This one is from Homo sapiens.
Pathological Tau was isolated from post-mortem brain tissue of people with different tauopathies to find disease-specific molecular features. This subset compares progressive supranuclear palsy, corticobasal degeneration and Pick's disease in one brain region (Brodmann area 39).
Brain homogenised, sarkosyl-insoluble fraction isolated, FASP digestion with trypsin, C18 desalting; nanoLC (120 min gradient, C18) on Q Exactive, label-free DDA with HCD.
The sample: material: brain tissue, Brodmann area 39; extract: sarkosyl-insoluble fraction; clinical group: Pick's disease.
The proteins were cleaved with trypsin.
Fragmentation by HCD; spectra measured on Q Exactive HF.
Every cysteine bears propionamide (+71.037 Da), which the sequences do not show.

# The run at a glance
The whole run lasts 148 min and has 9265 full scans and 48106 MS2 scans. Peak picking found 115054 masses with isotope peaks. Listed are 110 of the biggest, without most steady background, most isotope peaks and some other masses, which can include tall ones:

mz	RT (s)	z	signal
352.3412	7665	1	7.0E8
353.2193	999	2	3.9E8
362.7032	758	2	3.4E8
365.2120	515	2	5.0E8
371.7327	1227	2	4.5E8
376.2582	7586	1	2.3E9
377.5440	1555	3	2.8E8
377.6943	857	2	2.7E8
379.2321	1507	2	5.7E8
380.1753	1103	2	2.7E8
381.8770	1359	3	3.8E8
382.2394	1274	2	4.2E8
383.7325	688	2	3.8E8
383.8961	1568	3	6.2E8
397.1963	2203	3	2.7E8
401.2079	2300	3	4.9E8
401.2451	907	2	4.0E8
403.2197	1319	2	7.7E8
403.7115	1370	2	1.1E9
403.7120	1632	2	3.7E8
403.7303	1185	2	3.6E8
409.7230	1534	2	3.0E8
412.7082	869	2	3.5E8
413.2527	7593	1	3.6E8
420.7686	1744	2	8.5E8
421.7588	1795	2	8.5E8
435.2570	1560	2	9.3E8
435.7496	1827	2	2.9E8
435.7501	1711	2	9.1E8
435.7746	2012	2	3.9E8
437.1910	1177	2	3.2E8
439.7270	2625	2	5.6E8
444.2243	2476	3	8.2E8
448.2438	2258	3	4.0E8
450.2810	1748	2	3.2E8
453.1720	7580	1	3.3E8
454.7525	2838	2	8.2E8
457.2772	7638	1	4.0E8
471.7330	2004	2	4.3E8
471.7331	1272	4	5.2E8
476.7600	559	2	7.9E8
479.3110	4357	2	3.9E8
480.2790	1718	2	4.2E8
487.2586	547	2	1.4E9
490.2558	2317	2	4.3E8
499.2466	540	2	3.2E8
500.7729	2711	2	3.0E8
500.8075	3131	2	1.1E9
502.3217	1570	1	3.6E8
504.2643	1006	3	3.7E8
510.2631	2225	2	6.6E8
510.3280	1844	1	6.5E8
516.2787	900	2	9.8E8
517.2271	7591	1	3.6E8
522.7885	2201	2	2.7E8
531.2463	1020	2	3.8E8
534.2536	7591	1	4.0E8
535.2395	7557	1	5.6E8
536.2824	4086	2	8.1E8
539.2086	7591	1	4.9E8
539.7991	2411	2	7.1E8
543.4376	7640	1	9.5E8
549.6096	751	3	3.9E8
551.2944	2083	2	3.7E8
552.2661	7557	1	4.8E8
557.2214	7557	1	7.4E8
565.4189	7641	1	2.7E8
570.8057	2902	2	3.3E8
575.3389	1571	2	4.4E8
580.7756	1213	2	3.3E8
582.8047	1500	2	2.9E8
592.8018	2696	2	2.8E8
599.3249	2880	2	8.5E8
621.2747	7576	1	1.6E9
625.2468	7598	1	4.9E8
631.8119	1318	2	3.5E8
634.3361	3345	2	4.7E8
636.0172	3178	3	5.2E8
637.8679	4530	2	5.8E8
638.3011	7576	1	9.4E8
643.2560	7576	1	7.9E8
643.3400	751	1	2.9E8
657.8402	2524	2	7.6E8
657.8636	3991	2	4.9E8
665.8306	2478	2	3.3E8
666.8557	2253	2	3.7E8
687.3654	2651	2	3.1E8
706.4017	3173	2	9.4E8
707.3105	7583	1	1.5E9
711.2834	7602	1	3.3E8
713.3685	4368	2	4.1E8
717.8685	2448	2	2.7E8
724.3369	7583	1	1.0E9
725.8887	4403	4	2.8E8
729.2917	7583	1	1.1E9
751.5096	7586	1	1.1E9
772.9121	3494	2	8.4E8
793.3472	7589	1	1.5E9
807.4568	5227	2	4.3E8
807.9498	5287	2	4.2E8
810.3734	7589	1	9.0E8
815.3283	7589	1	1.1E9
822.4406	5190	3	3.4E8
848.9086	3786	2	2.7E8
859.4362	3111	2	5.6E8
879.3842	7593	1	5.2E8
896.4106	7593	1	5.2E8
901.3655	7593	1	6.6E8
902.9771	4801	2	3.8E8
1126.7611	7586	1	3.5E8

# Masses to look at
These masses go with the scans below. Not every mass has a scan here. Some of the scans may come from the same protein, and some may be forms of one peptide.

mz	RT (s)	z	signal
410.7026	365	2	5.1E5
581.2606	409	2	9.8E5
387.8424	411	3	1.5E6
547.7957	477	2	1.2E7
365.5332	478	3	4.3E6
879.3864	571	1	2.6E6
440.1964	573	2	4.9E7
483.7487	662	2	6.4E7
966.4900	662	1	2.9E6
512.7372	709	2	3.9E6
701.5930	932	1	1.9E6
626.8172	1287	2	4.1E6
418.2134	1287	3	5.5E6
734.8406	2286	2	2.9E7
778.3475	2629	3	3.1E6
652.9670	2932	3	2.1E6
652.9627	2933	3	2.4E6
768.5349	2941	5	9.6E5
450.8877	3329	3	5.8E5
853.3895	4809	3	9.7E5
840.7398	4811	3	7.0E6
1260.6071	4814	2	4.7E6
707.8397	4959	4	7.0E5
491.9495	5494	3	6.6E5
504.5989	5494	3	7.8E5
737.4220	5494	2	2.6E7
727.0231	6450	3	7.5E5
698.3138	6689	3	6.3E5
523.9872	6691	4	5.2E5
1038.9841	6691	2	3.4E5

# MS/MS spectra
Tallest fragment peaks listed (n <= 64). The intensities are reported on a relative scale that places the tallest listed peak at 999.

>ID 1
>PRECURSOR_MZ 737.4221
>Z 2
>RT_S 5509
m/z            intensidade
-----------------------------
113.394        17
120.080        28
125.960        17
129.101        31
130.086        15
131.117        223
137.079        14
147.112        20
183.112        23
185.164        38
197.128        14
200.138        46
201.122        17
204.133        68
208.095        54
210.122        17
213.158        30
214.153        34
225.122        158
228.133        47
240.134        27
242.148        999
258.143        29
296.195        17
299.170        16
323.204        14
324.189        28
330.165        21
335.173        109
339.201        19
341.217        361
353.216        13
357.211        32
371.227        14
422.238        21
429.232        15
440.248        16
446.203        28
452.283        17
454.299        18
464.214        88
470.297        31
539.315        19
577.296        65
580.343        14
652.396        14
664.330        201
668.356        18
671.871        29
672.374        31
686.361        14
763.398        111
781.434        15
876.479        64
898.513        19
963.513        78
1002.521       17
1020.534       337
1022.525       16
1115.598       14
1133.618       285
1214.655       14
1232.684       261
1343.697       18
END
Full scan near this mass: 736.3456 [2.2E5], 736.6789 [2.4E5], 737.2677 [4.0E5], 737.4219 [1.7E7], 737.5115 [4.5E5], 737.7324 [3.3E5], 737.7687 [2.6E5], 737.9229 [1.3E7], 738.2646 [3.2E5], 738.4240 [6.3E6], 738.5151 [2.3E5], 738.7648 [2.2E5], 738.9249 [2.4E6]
Peptide call: IQVLGSLVSLEMGK
Confidence: near certain
From: Alpha-aminoadipic semialdehyde dehydrogenase (ALDH7A1, P49419)
Fragment matches:
ion	m/z
y_1-H2O	129.10
y_1-NH3	130.09
y_1	147.11
int. SL-H2O	183.11
int. VL-CO	185.16
int. QV-CO	200.14
int. SL	201.12
y_2	204.13
int. VL	213.16
a_2	214.15
b_2-NH3	225.12
int. QV	228.13
int. LGS-H2O	240.13
b_2	242.15
int. LGS	258.14
b_3-H2O	323.20
b_3-NH3	324.19
int. SLE	330.17
y_3	335.17
b_3	341.22
int. VLGS	357.21
int. LGSL	371.23
int. VSLE	429.23
y_4-H2O	446.20
b_4	454.30
y_4	464.21
y_5	577.30
b_6-H2O	580.34
y_6	664.33
y_13-H2O 2+	671.87
y_13-H2O 2+ isotope	672.37
y_7	763.40
y_8	876.48
y_9	963.51
y_10-H2O	1002.52
y_10	1020.53
y_11-H2O	1115.60
y_11	1133.62
y_12	1232.68

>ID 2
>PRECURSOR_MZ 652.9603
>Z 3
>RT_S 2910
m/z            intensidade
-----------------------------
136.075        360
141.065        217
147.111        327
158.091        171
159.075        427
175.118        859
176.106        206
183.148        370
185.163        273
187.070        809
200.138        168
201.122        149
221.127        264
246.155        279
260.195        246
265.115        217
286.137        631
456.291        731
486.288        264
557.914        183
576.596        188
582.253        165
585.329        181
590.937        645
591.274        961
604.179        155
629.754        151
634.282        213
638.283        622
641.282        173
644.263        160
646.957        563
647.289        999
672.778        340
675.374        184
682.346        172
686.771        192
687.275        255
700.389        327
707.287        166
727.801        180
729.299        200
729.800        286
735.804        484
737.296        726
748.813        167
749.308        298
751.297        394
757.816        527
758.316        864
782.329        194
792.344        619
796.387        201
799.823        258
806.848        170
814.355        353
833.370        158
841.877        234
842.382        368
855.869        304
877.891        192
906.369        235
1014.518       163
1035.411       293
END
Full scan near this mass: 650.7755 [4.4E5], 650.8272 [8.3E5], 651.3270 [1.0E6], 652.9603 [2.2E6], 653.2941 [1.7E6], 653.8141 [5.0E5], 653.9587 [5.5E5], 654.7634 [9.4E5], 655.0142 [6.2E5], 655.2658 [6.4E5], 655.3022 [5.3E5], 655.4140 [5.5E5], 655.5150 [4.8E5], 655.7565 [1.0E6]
Peptide call: GEVITTYCPANNEPIAR with a calcium ion in place of two protons (+37.947 Da) (unlocalised)
Confidence: toss-up
From: Alpha-aminoadipic semialdehyde dehydrogenase (ALDH7A1, P49419), if the peptide is right
Fragment matches:
ion	m/z
imm. Y	136.08
y_1-NH3	158.09
a_2	159.08
y_1	175.12
b_2	187.07
y_2	246.16
b_3	286.14
y_4	456.29
y_14 3+	557.91
y_15 3+	590.94
y_15 3+ isotope	591.27
prec-H2O 3+	646.96
prec-NH3 3+	647.29
y_12 2+	729.30
y_12 2+ isotope	729.80

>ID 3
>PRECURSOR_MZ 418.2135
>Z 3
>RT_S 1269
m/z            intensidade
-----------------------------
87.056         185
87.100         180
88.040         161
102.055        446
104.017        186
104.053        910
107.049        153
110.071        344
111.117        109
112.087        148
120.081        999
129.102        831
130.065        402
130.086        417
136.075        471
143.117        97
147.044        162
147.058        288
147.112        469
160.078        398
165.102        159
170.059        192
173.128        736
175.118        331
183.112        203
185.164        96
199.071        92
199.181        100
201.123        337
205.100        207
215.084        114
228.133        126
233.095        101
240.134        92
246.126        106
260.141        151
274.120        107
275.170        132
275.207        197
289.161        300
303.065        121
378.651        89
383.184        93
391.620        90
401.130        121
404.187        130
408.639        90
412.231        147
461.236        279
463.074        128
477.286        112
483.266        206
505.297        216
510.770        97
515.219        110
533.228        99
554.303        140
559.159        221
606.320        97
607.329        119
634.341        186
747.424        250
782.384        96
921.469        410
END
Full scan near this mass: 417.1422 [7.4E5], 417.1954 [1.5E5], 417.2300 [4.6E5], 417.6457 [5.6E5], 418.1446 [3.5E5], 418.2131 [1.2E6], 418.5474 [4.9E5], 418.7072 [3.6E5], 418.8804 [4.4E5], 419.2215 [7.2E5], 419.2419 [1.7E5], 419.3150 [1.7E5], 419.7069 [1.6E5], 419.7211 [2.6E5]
Peptide call: MTVCLETEKK
Confidence: near certain
From: Biliverdin reductase A (BLVRA, P53004)
Fragment matches:
ion	m/z
imm. E	102.06
imm. M	104.05
y_1-H2O	129.10
y_1-NH3	130.09
y_1	147.11
a_2	205.10
b_2-H2O	215.08
b_2	233.10
y_2	275.21
y_7 2+	461.24
y_4	505.30
y_8 2+	510.77
y_5	634.34
y_6	747.42
y_7	921.47
Further peaks fit a co-eluting peptide: EDLLNNAAHAGK (3+), giving y_3 275.17, y_4 412.23, y_5 483.27, y_6 554.30, y_8 782.38

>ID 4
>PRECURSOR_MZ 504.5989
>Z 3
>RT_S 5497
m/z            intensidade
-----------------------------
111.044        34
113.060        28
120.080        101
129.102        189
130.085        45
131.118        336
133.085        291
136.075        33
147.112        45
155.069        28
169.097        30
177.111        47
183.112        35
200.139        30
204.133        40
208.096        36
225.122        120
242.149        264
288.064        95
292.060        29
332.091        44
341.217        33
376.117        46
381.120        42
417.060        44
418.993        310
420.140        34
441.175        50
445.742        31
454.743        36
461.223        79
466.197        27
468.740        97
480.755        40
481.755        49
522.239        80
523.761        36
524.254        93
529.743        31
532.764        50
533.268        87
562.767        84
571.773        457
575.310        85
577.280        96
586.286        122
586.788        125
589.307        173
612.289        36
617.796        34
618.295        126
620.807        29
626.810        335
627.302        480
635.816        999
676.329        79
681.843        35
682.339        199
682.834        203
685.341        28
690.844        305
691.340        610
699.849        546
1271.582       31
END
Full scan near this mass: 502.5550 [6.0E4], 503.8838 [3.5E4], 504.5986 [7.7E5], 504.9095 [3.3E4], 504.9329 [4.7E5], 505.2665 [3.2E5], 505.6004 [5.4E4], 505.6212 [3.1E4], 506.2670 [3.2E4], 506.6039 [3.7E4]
Peptide call: IQVLGSLVSLEMGK with a calcium ion in place of two protons (+37.947 Da); the site is not settled
Confidence: toss-up
From: Alpha-aminoadipic semialdehyde dehydrogenase (ALDH7A1, P49419), if the peptide is right
Fragment matches:
ion	m/z
y_1-H2O	129.10
y_1-NH3	130.09
y_1	147.11
y_2	204.13
b_2-NH3	225.12
b_2	242.15
b_3	341.22
y_10 2+	529.74
y_11-H2O 2+	577.28
y_11 2+	586.29
y_11 2+ isotope	586.79
y_12-H2O 2+	626.81
y_12-NH3 2+	627.30
y_12 2+	635.82
y_13-H2O 2+	690.84
y_13-NH3 2+	691.34
y_13 2+	699.85

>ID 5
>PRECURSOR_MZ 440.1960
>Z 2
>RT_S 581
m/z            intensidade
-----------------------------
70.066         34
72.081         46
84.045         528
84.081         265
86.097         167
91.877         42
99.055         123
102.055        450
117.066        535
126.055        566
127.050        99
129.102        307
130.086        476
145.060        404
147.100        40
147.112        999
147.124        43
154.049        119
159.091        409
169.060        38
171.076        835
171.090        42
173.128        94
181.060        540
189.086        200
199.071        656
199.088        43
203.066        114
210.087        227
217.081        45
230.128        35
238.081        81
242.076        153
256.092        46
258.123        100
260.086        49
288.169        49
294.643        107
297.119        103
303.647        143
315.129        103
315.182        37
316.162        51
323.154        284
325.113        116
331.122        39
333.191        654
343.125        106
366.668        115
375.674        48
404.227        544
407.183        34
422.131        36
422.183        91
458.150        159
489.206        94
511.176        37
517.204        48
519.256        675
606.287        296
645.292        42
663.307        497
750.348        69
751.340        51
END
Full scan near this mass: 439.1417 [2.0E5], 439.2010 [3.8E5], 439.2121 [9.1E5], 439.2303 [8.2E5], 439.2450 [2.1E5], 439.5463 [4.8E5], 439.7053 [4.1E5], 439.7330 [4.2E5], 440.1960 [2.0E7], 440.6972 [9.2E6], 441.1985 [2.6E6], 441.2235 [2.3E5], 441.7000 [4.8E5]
Peptide call: ESGSDAWK
Confidence: near certain
From: Alpha-aminoadipic semialdehyde dehydrogenase (ALDH7A1, P49419)
Fragment matches:
ion	m/z
imm. E-H2O	84.05
imm. K-NH3	84.08
a_1	102.06
int. SG-CO	117.07
int. SG-H2O	127.05
y_1-H2O	129.10
y_1-NH3	130.09
int. SG	145.06
y_1	147.11
imm. W	159.09
a_2	189.09
b_2-H2O	199.07
int. SD	203.07
b_2	217.08
int. AW-CO	230.13
int. GSD-H2O	242.08
b_3-H2O	256.09
int. AW	258.12
int. GSD	260.09
y_5-H2O 2+	294.64
y_5 2+	303.65
y_2-H2O	315.18
y_2-NH3	316.16
y_6-H2O 2+	323.15
int. GSDA	331.12
y_2	333.19
b_4-H2O	343.13
y_7-H2O 2+	366.67
y_7 2+	375.67
y_3	404.23
b_5-H2O	458.15
y_4	519.26
y_5	606.29
y_6-H2O	645.29
y_6	663.31

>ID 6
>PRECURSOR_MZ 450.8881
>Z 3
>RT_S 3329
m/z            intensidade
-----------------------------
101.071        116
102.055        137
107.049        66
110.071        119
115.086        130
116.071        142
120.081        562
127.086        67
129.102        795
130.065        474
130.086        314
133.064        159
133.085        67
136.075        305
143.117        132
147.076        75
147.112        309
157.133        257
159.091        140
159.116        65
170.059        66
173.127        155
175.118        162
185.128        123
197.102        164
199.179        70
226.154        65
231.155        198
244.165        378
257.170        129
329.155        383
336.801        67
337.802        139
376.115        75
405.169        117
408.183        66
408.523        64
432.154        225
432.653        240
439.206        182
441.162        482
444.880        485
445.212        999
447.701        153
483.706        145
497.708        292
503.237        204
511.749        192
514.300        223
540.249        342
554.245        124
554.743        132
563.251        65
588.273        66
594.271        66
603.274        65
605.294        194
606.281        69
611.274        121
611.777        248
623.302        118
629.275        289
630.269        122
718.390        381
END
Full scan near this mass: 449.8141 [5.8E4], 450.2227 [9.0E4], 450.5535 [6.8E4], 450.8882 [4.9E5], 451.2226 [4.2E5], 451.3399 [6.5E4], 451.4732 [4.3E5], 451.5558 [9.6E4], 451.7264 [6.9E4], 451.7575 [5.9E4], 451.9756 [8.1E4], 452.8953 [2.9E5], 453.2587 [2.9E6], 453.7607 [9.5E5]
Peptide call: GRDWNVDLIPK with a calcium ion in place of two protons (+37.947 Da) (unlocalised)
Confidence: very likely
From: Rab GDP dissociation inhibitor alpha (GDI1, P31150) (or a close relative)
Fragment matches:
ion	m/z
y_1-H2O	129.10
y_1-NH3	130.09
y_1	147.11
imm. W	159.09
b_2-NH3	197.10
y_2-H2O	226.15
y_2	244.17
b_3	329.16
b_7-H2O 2+	432.15
b_7-NH3 2+	432.65
b_7 2+	441.16
prec-H2O 3+	444.88
prec-NH3 3+	445.21
b_8 2+	497.71
y_8-NH3 2+	503.24
y_8 2+	511.75
b_9 2+	554.25
b_9 2+ isotope	554.74
y_5-H2O	605.29
y_5-NH3	606.28
y_5	623.30
b_5	629.28

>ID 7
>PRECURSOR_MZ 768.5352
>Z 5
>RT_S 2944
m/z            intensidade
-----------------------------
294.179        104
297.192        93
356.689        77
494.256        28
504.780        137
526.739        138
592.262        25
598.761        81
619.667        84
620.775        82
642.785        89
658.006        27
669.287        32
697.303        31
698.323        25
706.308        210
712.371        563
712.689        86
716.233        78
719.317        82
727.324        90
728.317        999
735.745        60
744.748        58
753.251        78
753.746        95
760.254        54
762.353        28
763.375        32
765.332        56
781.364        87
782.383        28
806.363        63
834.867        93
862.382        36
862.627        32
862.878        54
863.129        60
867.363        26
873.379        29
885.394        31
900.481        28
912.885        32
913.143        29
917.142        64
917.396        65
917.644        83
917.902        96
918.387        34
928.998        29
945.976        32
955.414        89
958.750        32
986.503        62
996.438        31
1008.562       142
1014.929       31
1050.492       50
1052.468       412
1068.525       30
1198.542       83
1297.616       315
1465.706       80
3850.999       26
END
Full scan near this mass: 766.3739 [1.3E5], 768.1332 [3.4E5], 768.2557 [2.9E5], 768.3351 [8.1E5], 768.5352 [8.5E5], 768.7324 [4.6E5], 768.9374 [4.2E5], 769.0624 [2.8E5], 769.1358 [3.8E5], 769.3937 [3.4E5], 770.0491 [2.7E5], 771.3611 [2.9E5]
Peptide call: GNSDQDSFLHENSLHQEESQKENMPCGETAEFK as its M+2 isotope
Confidence: likely
From: Oxidation resistance protein 1 (OXR1, Q8N573), if the peptide is right
Fragment matches:
ion	m/z
y_2	294.18
y_4	494.26
y_9 2+	526.74
y_10 2+	592.26
y_18 3+	719.32
y_7	781.36
y_15 2+	885.39
y_8	955.41
y_9	1052.47

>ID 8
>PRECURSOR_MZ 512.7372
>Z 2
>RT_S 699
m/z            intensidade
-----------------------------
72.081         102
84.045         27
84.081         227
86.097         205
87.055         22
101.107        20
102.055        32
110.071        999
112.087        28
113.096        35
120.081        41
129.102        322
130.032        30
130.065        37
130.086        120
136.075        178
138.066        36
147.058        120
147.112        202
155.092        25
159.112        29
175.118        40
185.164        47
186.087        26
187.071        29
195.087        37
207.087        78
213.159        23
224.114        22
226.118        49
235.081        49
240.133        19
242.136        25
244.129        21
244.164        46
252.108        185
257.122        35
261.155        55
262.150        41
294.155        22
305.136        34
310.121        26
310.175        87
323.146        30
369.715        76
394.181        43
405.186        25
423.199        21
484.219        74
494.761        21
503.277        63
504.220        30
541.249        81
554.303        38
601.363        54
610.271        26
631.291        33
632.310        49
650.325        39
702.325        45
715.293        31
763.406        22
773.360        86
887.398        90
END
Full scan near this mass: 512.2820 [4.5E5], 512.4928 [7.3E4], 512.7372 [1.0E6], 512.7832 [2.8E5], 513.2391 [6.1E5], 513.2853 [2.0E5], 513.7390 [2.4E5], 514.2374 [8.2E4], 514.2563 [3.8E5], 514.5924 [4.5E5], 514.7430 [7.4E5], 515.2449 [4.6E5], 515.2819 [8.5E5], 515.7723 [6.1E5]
Peptide call: HNAAFCYK
Confidence: near certain
From: Sorbitol dehydrogenase (SORD, Q00796)
Fragment matches:
ion	m/z
imm. K-NH3	84.08
imm. N	87.06
imm. K	101.11
imm. H	110.07
imm. F	120.08
y_1-H2O	129.10
y_1-NH3	130.09
imm. Y	136.08
y_1	147.11
int. NA	186.09
a_2	224.11
b_2-NH3	235.08
b_2	252.11
int. NAA	257.12
b_3-H2O	305.14
y_2	310.18
b_3	323.15
b_4	394.18
y_3	484.22
prec-NH3 2+	504.22
b_5	541.25
y_4	631.29
y_5	702.33
b_6	715.29
y_6	773.36
y_7	887.40

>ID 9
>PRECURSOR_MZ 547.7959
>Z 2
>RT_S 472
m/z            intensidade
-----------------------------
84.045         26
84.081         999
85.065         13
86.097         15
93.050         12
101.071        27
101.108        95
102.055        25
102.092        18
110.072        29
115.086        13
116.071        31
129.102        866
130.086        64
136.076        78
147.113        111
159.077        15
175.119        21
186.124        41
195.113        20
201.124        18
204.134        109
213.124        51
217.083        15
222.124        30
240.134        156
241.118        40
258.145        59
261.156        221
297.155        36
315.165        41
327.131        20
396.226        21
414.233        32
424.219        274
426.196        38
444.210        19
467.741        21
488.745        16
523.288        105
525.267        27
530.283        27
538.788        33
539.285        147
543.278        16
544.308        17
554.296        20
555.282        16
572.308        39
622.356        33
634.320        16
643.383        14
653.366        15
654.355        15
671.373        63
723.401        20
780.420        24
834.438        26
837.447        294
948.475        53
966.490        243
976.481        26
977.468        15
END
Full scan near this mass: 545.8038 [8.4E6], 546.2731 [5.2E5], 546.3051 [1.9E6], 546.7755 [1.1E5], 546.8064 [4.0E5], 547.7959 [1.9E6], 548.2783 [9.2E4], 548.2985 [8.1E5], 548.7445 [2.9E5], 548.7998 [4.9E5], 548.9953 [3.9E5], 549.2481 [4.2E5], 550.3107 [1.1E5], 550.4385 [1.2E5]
Peptide call: KEGGTVVYGGK
Confidence: near certain
From: Alpha-aminoadipic semialdehyde dehydrogenase (ALDH7A1, P49419)
Fragment matches:
ion	m/z
imm. E-H2O	84.05
imm. K-NH3	84.08
a_1	101.11
imm. E	102.06
y_1-H2O	129.10
y_1-NH3	130.09
imm. Y	136.08
y_1	147.11
int. GT	159.08
y_2-H2O	186.12
int. TV	201.12
y_2	204.13
b_2-H2O	240.13
b_2-NH3	241.12
b_2	258.15
y_3	261.16
b_3-H2O	297.16
b_3	315.17
y_4	424.22
y_5	523.29
prec-H2O 2+	538.79
prec-NH3 2+	539.29
a_6	544.31
b_6-H2O	554.30
b_6-NH3	555.28
b_6	572.31
y_6	622.36
b_7-H2O	653.37
b_7	671.37
y_7	723.40
y_8	780.42
b_8	834.44
y_9	837.45
b_10	948.48
y_10	966.49

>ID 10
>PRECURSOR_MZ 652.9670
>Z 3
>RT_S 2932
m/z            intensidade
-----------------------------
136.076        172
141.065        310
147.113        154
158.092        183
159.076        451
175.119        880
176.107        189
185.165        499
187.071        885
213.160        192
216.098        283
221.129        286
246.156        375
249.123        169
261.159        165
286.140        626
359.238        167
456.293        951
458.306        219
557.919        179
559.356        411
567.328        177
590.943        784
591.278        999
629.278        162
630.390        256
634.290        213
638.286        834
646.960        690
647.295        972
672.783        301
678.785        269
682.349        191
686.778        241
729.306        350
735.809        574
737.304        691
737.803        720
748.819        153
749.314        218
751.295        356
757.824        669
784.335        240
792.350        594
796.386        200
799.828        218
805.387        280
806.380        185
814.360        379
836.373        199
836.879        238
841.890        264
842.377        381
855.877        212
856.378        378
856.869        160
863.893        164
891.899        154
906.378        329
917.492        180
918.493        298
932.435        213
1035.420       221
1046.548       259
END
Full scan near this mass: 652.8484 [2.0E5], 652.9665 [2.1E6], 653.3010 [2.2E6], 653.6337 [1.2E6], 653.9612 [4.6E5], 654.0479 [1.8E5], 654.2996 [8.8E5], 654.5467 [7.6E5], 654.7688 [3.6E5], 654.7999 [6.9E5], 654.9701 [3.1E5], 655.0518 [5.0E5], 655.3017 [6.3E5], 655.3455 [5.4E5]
Peptide call: GEVITTYCPANNEPIAR plus a potassium ion in place of a proton (+37.956 Da), site not determined
Confidence: very likely
From: Alpha-aminoadipic semialdehyde dehydrogenase (ALDH7A1, P49419)
Fragment matches:
ion	m/z
imm. Y	136.08
y_1-NH3	158.09
a_2	159.08
y_1	175.12
b_2	187.07
y_2	246.16
b_3	286.14
y_3	359.24
y_4	456.29
y_14 3+	557.92
y_15 3+	590.94
y_15 3+ isotope	591.28
prec-H2O 3+	646.96
prec-NH3 3+	647.30
y_11 2+	678.79
y_12 2+	729.31
y_14 2+	836.37
y_14 2+ isotope	836.88

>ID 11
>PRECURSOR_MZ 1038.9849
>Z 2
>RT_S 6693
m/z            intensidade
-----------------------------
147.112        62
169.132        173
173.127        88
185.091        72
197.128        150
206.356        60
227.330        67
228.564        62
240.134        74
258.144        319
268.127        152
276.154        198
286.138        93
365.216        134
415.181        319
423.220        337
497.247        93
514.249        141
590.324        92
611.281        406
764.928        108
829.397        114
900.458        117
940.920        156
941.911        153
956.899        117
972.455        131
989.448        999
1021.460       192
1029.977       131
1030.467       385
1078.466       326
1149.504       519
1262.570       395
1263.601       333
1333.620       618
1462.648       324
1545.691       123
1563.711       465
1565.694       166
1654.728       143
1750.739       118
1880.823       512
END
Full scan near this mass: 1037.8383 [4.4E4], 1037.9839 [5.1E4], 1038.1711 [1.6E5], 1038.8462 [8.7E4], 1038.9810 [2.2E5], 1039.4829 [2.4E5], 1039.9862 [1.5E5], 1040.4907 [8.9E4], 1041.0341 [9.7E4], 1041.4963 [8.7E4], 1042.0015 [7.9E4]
Peptide call: unknown

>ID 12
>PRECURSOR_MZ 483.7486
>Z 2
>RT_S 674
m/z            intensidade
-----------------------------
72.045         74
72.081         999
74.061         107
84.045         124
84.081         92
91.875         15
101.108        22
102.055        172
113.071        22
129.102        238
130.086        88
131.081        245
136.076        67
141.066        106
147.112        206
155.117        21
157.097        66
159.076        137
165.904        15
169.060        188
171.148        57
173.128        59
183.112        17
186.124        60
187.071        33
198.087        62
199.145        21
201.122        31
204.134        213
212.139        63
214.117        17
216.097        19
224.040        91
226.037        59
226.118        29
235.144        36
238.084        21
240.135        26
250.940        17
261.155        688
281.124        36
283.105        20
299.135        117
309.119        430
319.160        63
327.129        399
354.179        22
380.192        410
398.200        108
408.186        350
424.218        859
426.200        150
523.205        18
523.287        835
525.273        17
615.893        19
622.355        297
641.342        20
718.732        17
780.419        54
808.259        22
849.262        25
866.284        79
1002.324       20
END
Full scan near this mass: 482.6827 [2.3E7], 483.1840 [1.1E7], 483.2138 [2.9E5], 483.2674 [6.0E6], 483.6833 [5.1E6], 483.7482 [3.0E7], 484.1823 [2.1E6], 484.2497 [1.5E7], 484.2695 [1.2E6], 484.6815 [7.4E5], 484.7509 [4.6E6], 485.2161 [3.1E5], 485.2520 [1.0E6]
Against scan 9, this peptide measures about 128.09 Da lighter. The peaks in common include that scan's y_1, y_2, y_3, y_4, y_5, y_6 and y_8. Shifted by that mass: scan 9's b_3 to 187.07 (b_2 here).
Peptide call: EGGTVVYGGK
Confidence: near certain
From: Alpha-aminoadipic semialdehyde dehydrogenase (ALDH7A1, P49419)
Fragment matches:
ion	m/z
imm. V	72.08
imm. T	74.06
imm. E-H2O	84.05
imm. K-NH3	84.08
imm. K	101.11
a_1	102.06
y_1-H2O	129.10
y_1-NH3	130.09
imm. Y	136.08
y_1	147.11
a_2	159.08
b_2-H2O	169.06
int. VV-CO	171.15
int. TV-CO	173.13
int. TV-H2O	183.11
y_2-H2O	186.12
b_2	187.07
int. VV	199.15
int. TV	201.12
y_2	204.13
a_3	216.10
y_3	261.16
b_4-H2O	327.13
y_4	424.22
b_5-H2O	426.20
y_5	523.29
y_6	622.36
y_8	780.42

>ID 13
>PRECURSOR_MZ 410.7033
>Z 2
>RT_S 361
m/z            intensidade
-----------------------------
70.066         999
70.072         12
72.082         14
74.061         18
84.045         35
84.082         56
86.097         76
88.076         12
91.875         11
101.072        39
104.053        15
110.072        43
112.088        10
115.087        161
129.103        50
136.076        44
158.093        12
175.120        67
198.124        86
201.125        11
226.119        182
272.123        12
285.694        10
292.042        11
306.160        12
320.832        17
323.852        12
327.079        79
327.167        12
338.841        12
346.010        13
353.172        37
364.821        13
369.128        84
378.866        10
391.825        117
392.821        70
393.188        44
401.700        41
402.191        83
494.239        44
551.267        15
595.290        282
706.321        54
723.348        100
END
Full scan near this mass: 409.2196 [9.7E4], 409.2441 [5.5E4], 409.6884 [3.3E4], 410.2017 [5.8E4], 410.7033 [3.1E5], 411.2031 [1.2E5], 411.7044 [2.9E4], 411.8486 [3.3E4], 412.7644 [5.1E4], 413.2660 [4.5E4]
Peptide call: PQTTSMR
Confidence: near certain
From: Rab GDP dissociation inhibitor alpha (GDI1, P31150)
Fragment matches:
ion	m/z
imm. P	70.07
imm. T	74.06
imm. Q-NH3	84.05
imm. Q	101.07
imm. M	104.05
imm. R-NH3	112.09
y_1-NH3	158.09
y_1	175.12
a_2	198.12
b_2	226.12
y_2	306.16
b_3	327.17
y_6-H2O 2+	353.17
y_3	393.19
prec-H2O 2+	401.70
prec-NH3 2+	402.19
y_4	494.24
y_5	595.29
y_6-NH3	706.32
y_6	723.35

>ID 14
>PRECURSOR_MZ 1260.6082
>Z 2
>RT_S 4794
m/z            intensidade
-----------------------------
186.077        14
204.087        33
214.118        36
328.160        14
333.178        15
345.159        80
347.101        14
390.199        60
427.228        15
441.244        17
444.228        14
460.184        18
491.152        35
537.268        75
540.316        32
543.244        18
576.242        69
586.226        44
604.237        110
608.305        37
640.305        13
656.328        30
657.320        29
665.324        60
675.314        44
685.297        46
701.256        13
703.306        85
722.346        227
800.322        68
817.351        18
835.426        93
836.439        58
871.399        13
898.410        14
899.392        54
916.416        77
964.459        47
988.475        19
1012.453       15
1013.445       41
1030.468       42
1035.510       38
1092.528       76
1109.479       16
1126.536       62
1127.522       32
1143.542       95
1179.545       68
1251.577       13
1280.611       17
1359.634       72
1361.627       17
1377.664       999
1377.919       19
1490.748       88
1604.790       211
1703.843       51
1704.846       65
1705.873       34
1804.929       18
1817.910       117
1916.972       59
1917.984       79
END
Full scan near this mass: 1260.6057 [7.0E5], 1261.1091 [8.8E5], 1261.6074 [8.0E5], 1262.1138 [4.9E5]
Peptide call: GSDCGIVNVNIPTSGAEIGGAFGGEK
Confidence: near certain
From: Alpha-aminoadipic semialdehyde dehydrogenase (ALDH7A1, P49419)
Fragment matches:
ion	m/z
int. VN	214.12
int. NVN	328.16
y_3	333.18
int. CGI	345.16
int. DCG	347.10
y_4	390.20
int. VNVN	427.23
int. NVNI	441.24
int. CGIV	444.23
int. DCGI	460.18
b_5	491.15
y_5	537.27
int. PTSGAE	543.24
a_6	576.24
b_6-H2O	586.23
b_6	604.24
y_6	608.31
y_7	665.32
a_7	675.31
b_7-H2O	685.30
b_7	703.31
y_8	722.35
b_8-NH3	800.32
b_8	817.35
y_9	835.43
b_9-H2O	898.41
b_9-NH3	899.39
b_9	916.42
y_10	964.46
b_10-H2O	1012.45
b_10-NH3	1013.45
b_10	1030.47
y_11	1035.51
y_12	1092.53
b_11-NH3	1126.54
b_11	1143.54
y_13	1179.55
prec-H2O 2+	1251.58
y_14	1280.61
y_15-H2O	1359.63
y_15	1377.66
y_16	1490.75
y_17	1604.79
y_18	1703.84
y_18 isotope	1704.85
y_19	1817.91
y_20	1916.97
y_20 isotope	1917.98

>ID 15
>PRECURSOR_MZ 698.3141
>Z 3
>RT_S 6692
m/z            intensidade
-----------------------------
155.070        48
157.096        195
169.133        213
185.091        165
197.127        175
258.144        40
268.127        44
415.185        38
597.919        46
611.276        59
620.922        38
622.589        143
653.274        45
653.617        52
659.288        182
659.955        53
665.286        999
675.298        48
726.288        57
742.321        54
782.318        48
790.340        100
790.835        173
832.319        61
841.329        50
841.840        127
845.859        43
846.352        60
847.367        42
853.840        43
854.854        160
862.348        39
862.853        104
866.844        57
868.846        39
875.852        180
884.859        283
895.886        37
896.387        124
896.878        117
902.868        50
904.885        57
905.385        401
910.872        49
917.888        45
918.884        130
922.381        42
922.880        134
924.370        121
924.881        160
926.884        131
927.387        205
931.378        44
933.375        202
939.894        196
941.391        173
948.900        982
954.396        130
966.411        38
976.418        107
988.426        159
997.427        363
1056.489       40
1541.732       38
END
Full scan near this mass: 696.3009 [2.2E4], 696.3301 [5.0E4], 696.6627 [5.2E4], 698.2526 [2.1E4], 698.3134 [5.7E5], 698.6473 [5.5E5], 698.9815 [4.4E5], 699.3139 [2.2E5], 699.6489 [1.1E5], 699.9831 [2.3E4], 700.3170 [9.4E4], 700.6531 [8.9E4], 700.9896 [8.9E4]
Peptide call: VPSTETEALASNLMGMFEK + a calcium ion in place of two protons (+37.947 Da) (site open)
Confidence: very likely
From: Rab GDP dissociation inhibitor alpha (GDI1, P31150)
Fragment matches:
ion	m/z
a_2	169.13
b_2	197.13
y_2-H2O	258.14
y_18 3+	665.29
y_6	742.32
y_14 2+	790.34
y_14 2+ isotope	790.84
y_15-H2O 2+	845.86
y_15-NH3 2+	846.35
y_15 2+	854.85
y_16-H2O 2+	896.39
y_16-NH3 2+	896.88
y_16 2+	905.39
y_17-H2O 2+	939.89
y_17 2+	948.90
b_9	966.41
y_18-H2O 2+	988.43
y_18 2+	997.43
y_9	1056.49

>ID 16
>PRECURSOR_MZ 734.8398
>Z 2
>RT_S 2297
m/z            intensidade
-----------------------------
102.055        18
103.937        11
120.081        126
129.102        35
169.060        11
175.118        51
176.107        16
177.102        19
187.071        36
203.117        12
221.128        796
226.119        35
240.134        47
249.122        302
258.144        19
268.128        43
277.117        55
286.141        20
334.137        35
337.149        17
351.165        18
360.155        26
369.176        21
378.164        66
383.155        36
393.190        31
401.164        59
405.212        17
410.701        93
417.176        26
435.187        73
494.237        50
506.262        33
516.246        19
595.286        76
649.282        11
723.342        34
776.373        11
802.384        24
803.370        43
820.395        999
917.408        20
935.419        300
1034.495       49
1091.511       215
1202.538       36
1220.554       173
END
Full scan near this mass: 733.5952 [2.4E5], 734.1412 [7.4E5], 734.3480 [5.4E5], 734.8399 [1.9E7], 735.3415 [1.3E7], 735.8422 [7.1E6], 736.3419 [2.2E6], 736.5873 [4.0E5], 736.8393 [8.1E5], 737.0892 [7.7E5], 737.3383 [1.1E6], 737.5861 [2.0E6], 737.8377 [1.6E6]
Against scan 13, this peptide measures about 648.27 Da heavier. Shared peaks include scan 13's y_1, y_3, y_4, y_5 and y_6.
Peptide call: TFEGVDPQTTSMR
Confidence: near certain
From: Rab GDP dissociation inhibitor alpha (GDI1, P31150)
Fragment matches:
ion	m/z
imm. E	102.06
imm. F	120.08
int. EG-H2O	169.06
y_1	175.12
int. EG	187.07
a_2	221.13
int. PQ	226.12
b_2	249.12
int. EGV-H2O	268.13
int. FE	277.12
int. EGV	286.14
int. FEG	334.14
b_3-H2O	360.16
int. GVDP	369.18
b_3	378.16
y_3	393.19
int. EGVD	401.16
y_7 2+	410.70
b_4-H2O	417.18
b_4	435.19
y_4	494.24
b_5-H2O	516.25
y_5	595.29
b_6	649.28
y_6	723.34
y_7-H2O	802.38
y_7-NH3	803.37
y_7	820.40
y_8-H2O	917.41
y_8	935.42
y_9	1034.50
y_10	1091.51
y_11-H2O	1202.54
y_11	1220.55

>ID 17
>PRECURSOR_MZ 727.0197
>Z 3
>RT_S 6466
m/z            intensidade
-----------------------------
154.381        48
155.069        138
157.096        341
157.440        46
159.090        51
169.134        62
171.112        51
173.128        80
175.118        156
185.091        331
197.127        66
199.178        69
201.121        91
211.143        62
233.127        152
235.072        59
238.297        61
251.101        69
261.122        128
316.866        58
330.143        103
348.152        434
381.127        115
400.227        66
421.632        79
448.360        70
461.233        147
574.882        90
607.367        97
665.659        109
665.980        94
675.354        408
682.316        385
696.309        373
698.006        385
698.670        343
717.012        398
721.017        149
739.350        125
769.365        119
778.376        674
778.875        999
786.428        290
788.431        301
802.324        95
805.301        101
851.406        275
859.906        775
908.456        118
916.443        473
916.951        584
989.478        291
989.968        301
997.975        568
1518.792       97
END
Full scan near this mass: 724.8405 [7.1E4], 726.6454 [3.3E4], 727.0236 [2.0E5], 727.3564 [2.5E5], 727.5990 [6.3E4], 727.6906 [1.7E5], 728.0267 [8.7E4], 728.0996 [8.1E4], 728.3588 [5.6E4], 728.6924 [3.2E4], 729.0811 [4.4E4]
Peptide call: SPYLYPLYGLGELPQGFAR and a calcium ion in place of two protons (+37.947 Da), position not fixed by the fragments
Confidence: toss-up
From: Rab GDP dissociation inhibitor alpha (GDI1, P31150) (or a close relative), if the peptide is right
Fragment matches:
ion	m/z
a_2	157.10
int. GL	171.11
y_1	175.12
b_2	185.09
int. PL	211.14
int. PY-CO	233.13
int. PY	261.12
b_3-H2O	330.14
b_3	348.15
b_4	461.23
y_17 3+	665.66
y_6	675.35
y_18 3+	698.01
prec-H2O 3+	721.02
y_14-H2O 2+	769.37
y_14 2+	778.38
y_14 2+ isotope	778.88
y_7	788.43
y_15-NH3 2+	851.41
y_15 2+	859.91
y_16 2+	916.44
y_16 2+ isotope	916.95
y_17-NH3 2+	989.48
y_17 2+	997.98

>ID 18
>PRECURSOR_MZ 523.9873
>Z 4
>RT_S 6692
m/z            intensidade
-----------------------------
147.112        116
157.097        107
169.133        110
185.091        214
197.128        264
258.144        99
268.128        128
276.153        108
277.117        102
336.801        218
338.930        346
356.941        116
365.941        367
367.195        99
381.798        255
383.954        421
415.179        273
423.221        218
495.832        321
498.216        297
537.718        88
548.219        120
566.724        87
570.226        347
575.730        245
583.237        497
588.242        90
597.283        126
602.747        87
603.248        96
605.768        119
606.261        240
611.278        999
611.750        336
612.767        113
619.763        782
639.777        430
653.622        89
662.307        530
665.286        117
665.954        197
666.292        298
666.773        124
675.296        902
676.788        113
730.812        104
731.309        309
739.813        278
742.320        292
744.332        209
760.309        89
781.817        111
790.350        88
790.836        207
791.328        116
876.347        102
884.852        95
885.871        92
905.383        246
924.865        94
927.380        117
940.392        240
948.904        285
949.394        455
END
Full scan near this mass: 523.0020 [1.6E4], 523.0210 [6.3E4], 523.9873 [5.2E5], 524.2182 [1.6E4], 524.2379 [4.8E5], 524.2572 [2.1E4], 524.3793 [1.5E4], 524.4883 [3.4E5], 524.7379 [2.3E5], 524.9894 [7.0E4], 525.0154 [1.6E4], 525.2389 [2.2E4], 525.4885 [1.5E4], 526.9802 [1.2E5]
Same neutral mass and time as scan 15, whose b_2, y_6, y_14 2+, y_16 2+, y_17 2+ and y_18 3+ are here too. So it is probably the same peptide, though this scan can't settle it alone.
Peptide call: not identified

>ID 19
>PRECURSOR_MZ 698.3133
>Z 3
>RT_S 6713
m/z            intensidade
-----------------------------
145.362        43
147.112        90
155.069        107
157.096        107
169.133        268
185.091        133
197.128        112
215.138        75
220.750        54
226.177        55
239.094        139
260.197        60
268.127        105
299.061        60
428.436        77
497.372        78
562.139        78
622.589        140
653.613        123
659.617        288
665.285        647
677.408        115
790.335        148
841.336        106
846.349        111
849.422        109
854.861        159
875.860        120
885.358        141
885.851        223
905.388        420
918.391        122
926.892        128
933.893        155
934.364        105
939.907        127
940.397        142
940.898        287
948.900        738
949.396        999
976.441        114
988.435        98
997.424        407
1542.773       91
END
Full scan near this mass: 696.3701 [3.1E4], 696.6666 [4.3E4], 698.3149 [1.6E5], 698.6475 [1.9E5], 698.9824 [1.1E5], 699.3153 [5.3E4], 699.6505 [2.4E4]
Peptide call: VPSTETEALASNLMGMFEK and a calcium ion in place of two protons (+37.947 Da), position not fixed by the fragments
Confidence: long shot
From: Rab GDP dissociation inhibitor alpha (GDI1, P31150), if the peptide is right
Fragment matches:
ion	m/z
y_1	147.11
a_2	169.13
b_2	197.13
y_18 3+	665.29
y_14 2+	790.34
y_15-NH3 2+	846.35
y_15 2+	854.86
y_16 2+	905.39
y_17-H2O 2+	939.91
y_17-NH3 2+	940.40
y_17-NH3 2+ isotope	940.90
y_17 2+	948.90
y_17 2+ isotope	949.40
y_18-H2O 2+	988.44
y_18 2+	997.42

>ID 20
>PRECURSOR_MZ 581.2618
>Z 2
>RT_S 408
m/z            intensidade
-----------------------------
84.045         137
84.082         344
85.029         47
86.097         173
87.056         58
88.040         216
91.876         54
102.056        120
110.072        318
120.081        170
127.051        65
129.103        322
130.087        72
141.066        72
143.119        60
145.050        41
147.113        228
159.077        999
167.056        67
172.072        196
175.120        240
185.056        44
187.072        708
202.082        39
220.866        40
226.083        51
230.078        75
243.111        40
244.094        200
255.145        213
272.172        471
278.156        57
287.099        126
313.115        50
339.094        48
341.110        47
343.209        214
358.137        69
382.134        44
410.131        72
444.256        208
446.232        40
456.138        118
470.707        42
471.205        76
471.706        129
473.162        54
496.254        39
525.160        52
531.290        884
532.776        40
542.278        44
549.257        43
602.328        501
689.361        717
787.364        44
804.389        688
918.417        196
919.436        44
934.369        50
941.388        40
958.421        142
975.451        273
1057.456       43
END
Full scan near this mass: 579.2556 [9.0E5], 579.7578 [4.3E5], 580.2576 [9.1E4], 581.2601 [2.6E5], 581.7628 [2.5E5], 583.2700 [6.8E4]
Peptide call: DAGNDSASTAPR
Confidence: near certain
From: Oxidation resistance protein 1 (OXR1, Q8N573)
Fragment matches:
ion	m/z
imm. N	87.06
a_1	88.04
a_2	159.08
int. GN	172.07
y_1	175.12
b_2	187.07
int. ND-CO	202.08
b_3-H2O	226.08
int. ND	230.08
int. AGN	243.11
b_3	244.09
y_2-NH3	255.15
y_2	272.17
int. GND	287.10
b_4-NH3	341.11
y_3	343.21
b_4	358.14
y_4	444.26
b_5-NH3	456.14
b_5	473.16
y_5	531.29
y_6	602.33
y_7	689.36
y_8-NH3	787.36
y_8	804.39
y_10-NH3	958.42
y_10	975.45

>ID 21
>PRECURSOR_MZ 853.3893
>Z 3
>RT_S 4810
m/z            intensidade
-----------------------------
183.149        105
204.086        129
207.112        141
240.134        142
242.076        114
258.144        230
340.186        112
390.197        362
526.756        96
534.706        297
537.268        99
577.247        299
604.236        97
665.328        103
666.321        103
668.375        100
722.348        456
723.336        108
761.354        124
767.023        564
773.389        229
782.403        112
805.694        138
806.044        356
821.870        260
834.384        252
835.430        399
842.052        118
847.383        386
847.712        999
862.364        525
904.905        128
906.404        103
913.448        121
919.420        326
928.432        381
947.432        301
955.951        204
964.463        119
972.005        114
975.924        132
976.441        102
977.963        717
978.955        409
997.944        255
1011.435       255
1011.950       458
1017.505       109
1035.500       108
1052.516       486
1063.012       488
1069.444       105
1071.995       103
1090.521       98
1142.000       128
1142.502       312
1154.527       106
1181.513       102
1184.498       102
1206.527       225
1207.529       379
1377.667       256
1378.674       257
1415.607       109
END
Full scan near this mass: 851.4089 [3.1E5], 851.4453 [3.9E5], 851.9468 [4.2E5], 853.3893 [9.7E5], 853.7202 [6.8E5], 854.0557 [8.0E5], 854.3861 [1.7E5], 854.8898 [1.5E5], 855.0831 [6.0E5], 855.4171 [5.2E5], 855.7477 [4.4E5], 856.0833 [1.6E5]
Peptide call: unassigned

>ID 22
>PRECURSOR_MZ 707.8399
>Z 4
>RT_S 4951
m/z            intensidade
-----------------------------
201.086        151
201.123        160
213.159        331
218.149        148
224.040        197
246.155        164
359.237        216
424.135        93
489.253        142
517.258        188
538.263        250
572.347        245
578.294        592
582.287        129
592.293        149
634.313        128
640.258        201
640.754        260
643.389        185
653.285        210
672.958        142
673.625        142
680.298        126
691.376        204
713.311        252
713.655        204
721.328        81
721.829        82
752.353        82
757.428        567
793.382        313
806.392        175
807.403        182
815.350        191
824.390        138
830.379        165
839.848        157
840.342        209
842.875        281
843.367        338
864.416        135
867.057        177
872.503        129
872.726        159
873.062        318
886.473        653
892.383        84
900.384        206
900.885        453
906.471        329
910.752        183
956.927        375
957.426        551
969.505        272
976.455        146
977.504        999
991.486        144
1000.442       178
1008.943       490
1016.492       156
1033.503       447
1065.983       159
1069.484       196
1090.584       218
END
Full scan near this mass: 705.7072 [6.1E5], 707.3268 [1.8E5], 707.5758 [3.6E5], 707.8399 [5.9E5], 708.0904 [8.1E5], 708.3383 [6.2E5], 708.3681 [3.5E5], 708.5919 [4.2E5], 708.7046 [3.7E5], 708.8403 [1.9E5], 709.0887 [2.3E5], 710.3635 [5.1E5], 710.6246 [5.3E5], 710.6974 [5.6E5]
Peptide call: VLEDNKLPGAICSLTCGGADIGTAMAK with a potassium ion in place of a proton (+37.956 Da); the site is not settled
Confidence: toss-up
From: Alpha-aminoadipic semialdehyde dehydrogenase (ALDH7A1, P49419), if the peptide is right
Fragment matches:
ion	m/z
y_2-NH3	201.12
b_2	213.16
y_2	218.15
b_10 2+	538.26
y_6	578.29
y_7	691.38
y_25 3+	872.73
y_25 3+ isotope	873.06
b_18 2+	976.46
y_11	991.49
b_20 2+	1069.48

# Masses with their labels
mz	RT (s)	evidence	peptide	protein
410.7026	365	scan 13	PQTTSMR	GDI1
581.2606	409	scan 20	DAGNDSASTAPR	OXR1
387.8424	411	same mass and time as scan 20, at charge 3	DAGNDSASTAPR	OXR1
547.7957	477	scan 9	KEGGTVVYGGK	ALDH7A1
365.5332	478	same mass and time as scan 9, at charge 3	KEGGTVVYGGK	ALDH7A1
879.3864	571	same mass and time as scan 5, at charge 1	ESGSDAWK	ALDH7A1
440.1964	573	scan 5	ESGSDAWK	ALDH7A1
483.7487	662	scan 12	EGGTVVYGGK	ALDH7A1
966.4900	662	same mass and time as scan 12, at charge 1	EGGTVVYGGK	ALDH7A1
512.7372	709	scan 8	HNAAFCYK	SORD
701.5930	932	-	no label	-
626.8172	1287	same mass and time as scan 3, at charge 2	MTVCLETEKK	BLVRA
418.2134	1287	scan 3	MTVCLETEKK	BLVRA
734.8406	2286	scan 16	TFEGVDPQTTSMR	GDI1
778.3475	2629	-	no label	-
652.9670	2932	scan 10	GEVITTYCPANNEPIAR, carrying a potassium ion in place of a proton (+37.956 Da) at an undetermined site	ALDH7A1
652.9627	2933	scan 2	GEVITTYCPANNEPIAR plus a calcium ion in place of two protons (+37.947 Da), site not determined (only a guess)	ALDH7A1, if the peptide is right
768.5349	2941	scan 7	GNSDQDSFLHENSLHQEESQKENMPCGETAEFK as its M+2 isotope (uncertain)	OXR1, if the peptide is right
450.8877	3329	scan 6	GRDWNVDLIPK with a calcium ion in place of two protons (+37.947 Da); the site is not settled	GDI1 (or a close relative)
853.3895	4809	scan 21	no label	-
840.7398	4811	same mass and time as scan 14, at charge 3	GSDCGIVNVNIPTSGAEIGGAFGGEK	ALDH7A1
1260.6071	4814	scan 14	GSDCGIVNVNIPTSGAEIGGAFGGEK	ALDH7A1
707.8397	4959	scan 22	VLEDNKLPGAICSLTCGGADIGTAMAK + a potassium ion in place of a proton (+37.956 Da) (site open) (only a guess)	ALDH7A1, if the peptide is right
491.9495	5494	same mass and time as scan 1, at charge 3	IQVLGSLVSLEMGK	ALDH7A1
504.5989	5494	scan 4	IQVLGSLVSLEMGK plus a calcium ion in place of two protons (+37.947 Da), site not determined (only a guess)	ALDH7A1, if the peptide is right
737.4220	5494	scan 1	IQVLGSLVSLEMGK	ALDH7A1
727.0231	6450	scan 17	SPYLYPLYGLGELPQGFAR plus a calcium ion in place of two protons (+37.947 Da), site not determined (only a guess)	GDI1 (or a close relative), if the peptide is right
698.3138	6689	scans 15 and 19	VPSTETEALASNLMGMFEK and a calcium ion in place of two protons (+37.947 Da), position not fixed by the fragments	GDI1
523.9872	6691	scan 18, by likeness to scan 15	VPSTETEALASNLMGMFEK with a calcium ion in place of two protons (+37.947 Da) (unlocalised)	GDI1
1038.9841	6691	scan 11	no label	-

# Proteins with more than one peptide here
- Scans 1, 5, 9, 10, 12 and 14: 6 peptides of Alpha-aminoadipic semialdehyde dehydrogenase (ALDH7A1, P49419). These scans cover residues 63-79, 125-138, 390-400, 475-500 and 507-514 of its 539 residues. Scans 2, 4 and 22 may belong here too.
- Scans 6, 13, 15 and 16: 4 peptides of Rab GDP dissociation inhibitor alpha (GDI1, P31150). These scans cover residues 69-79, 119-137 and 157-169 of its 447 residues. 1 of the peptides could also come from a close relative. Scans 17 and 19 may belong here too.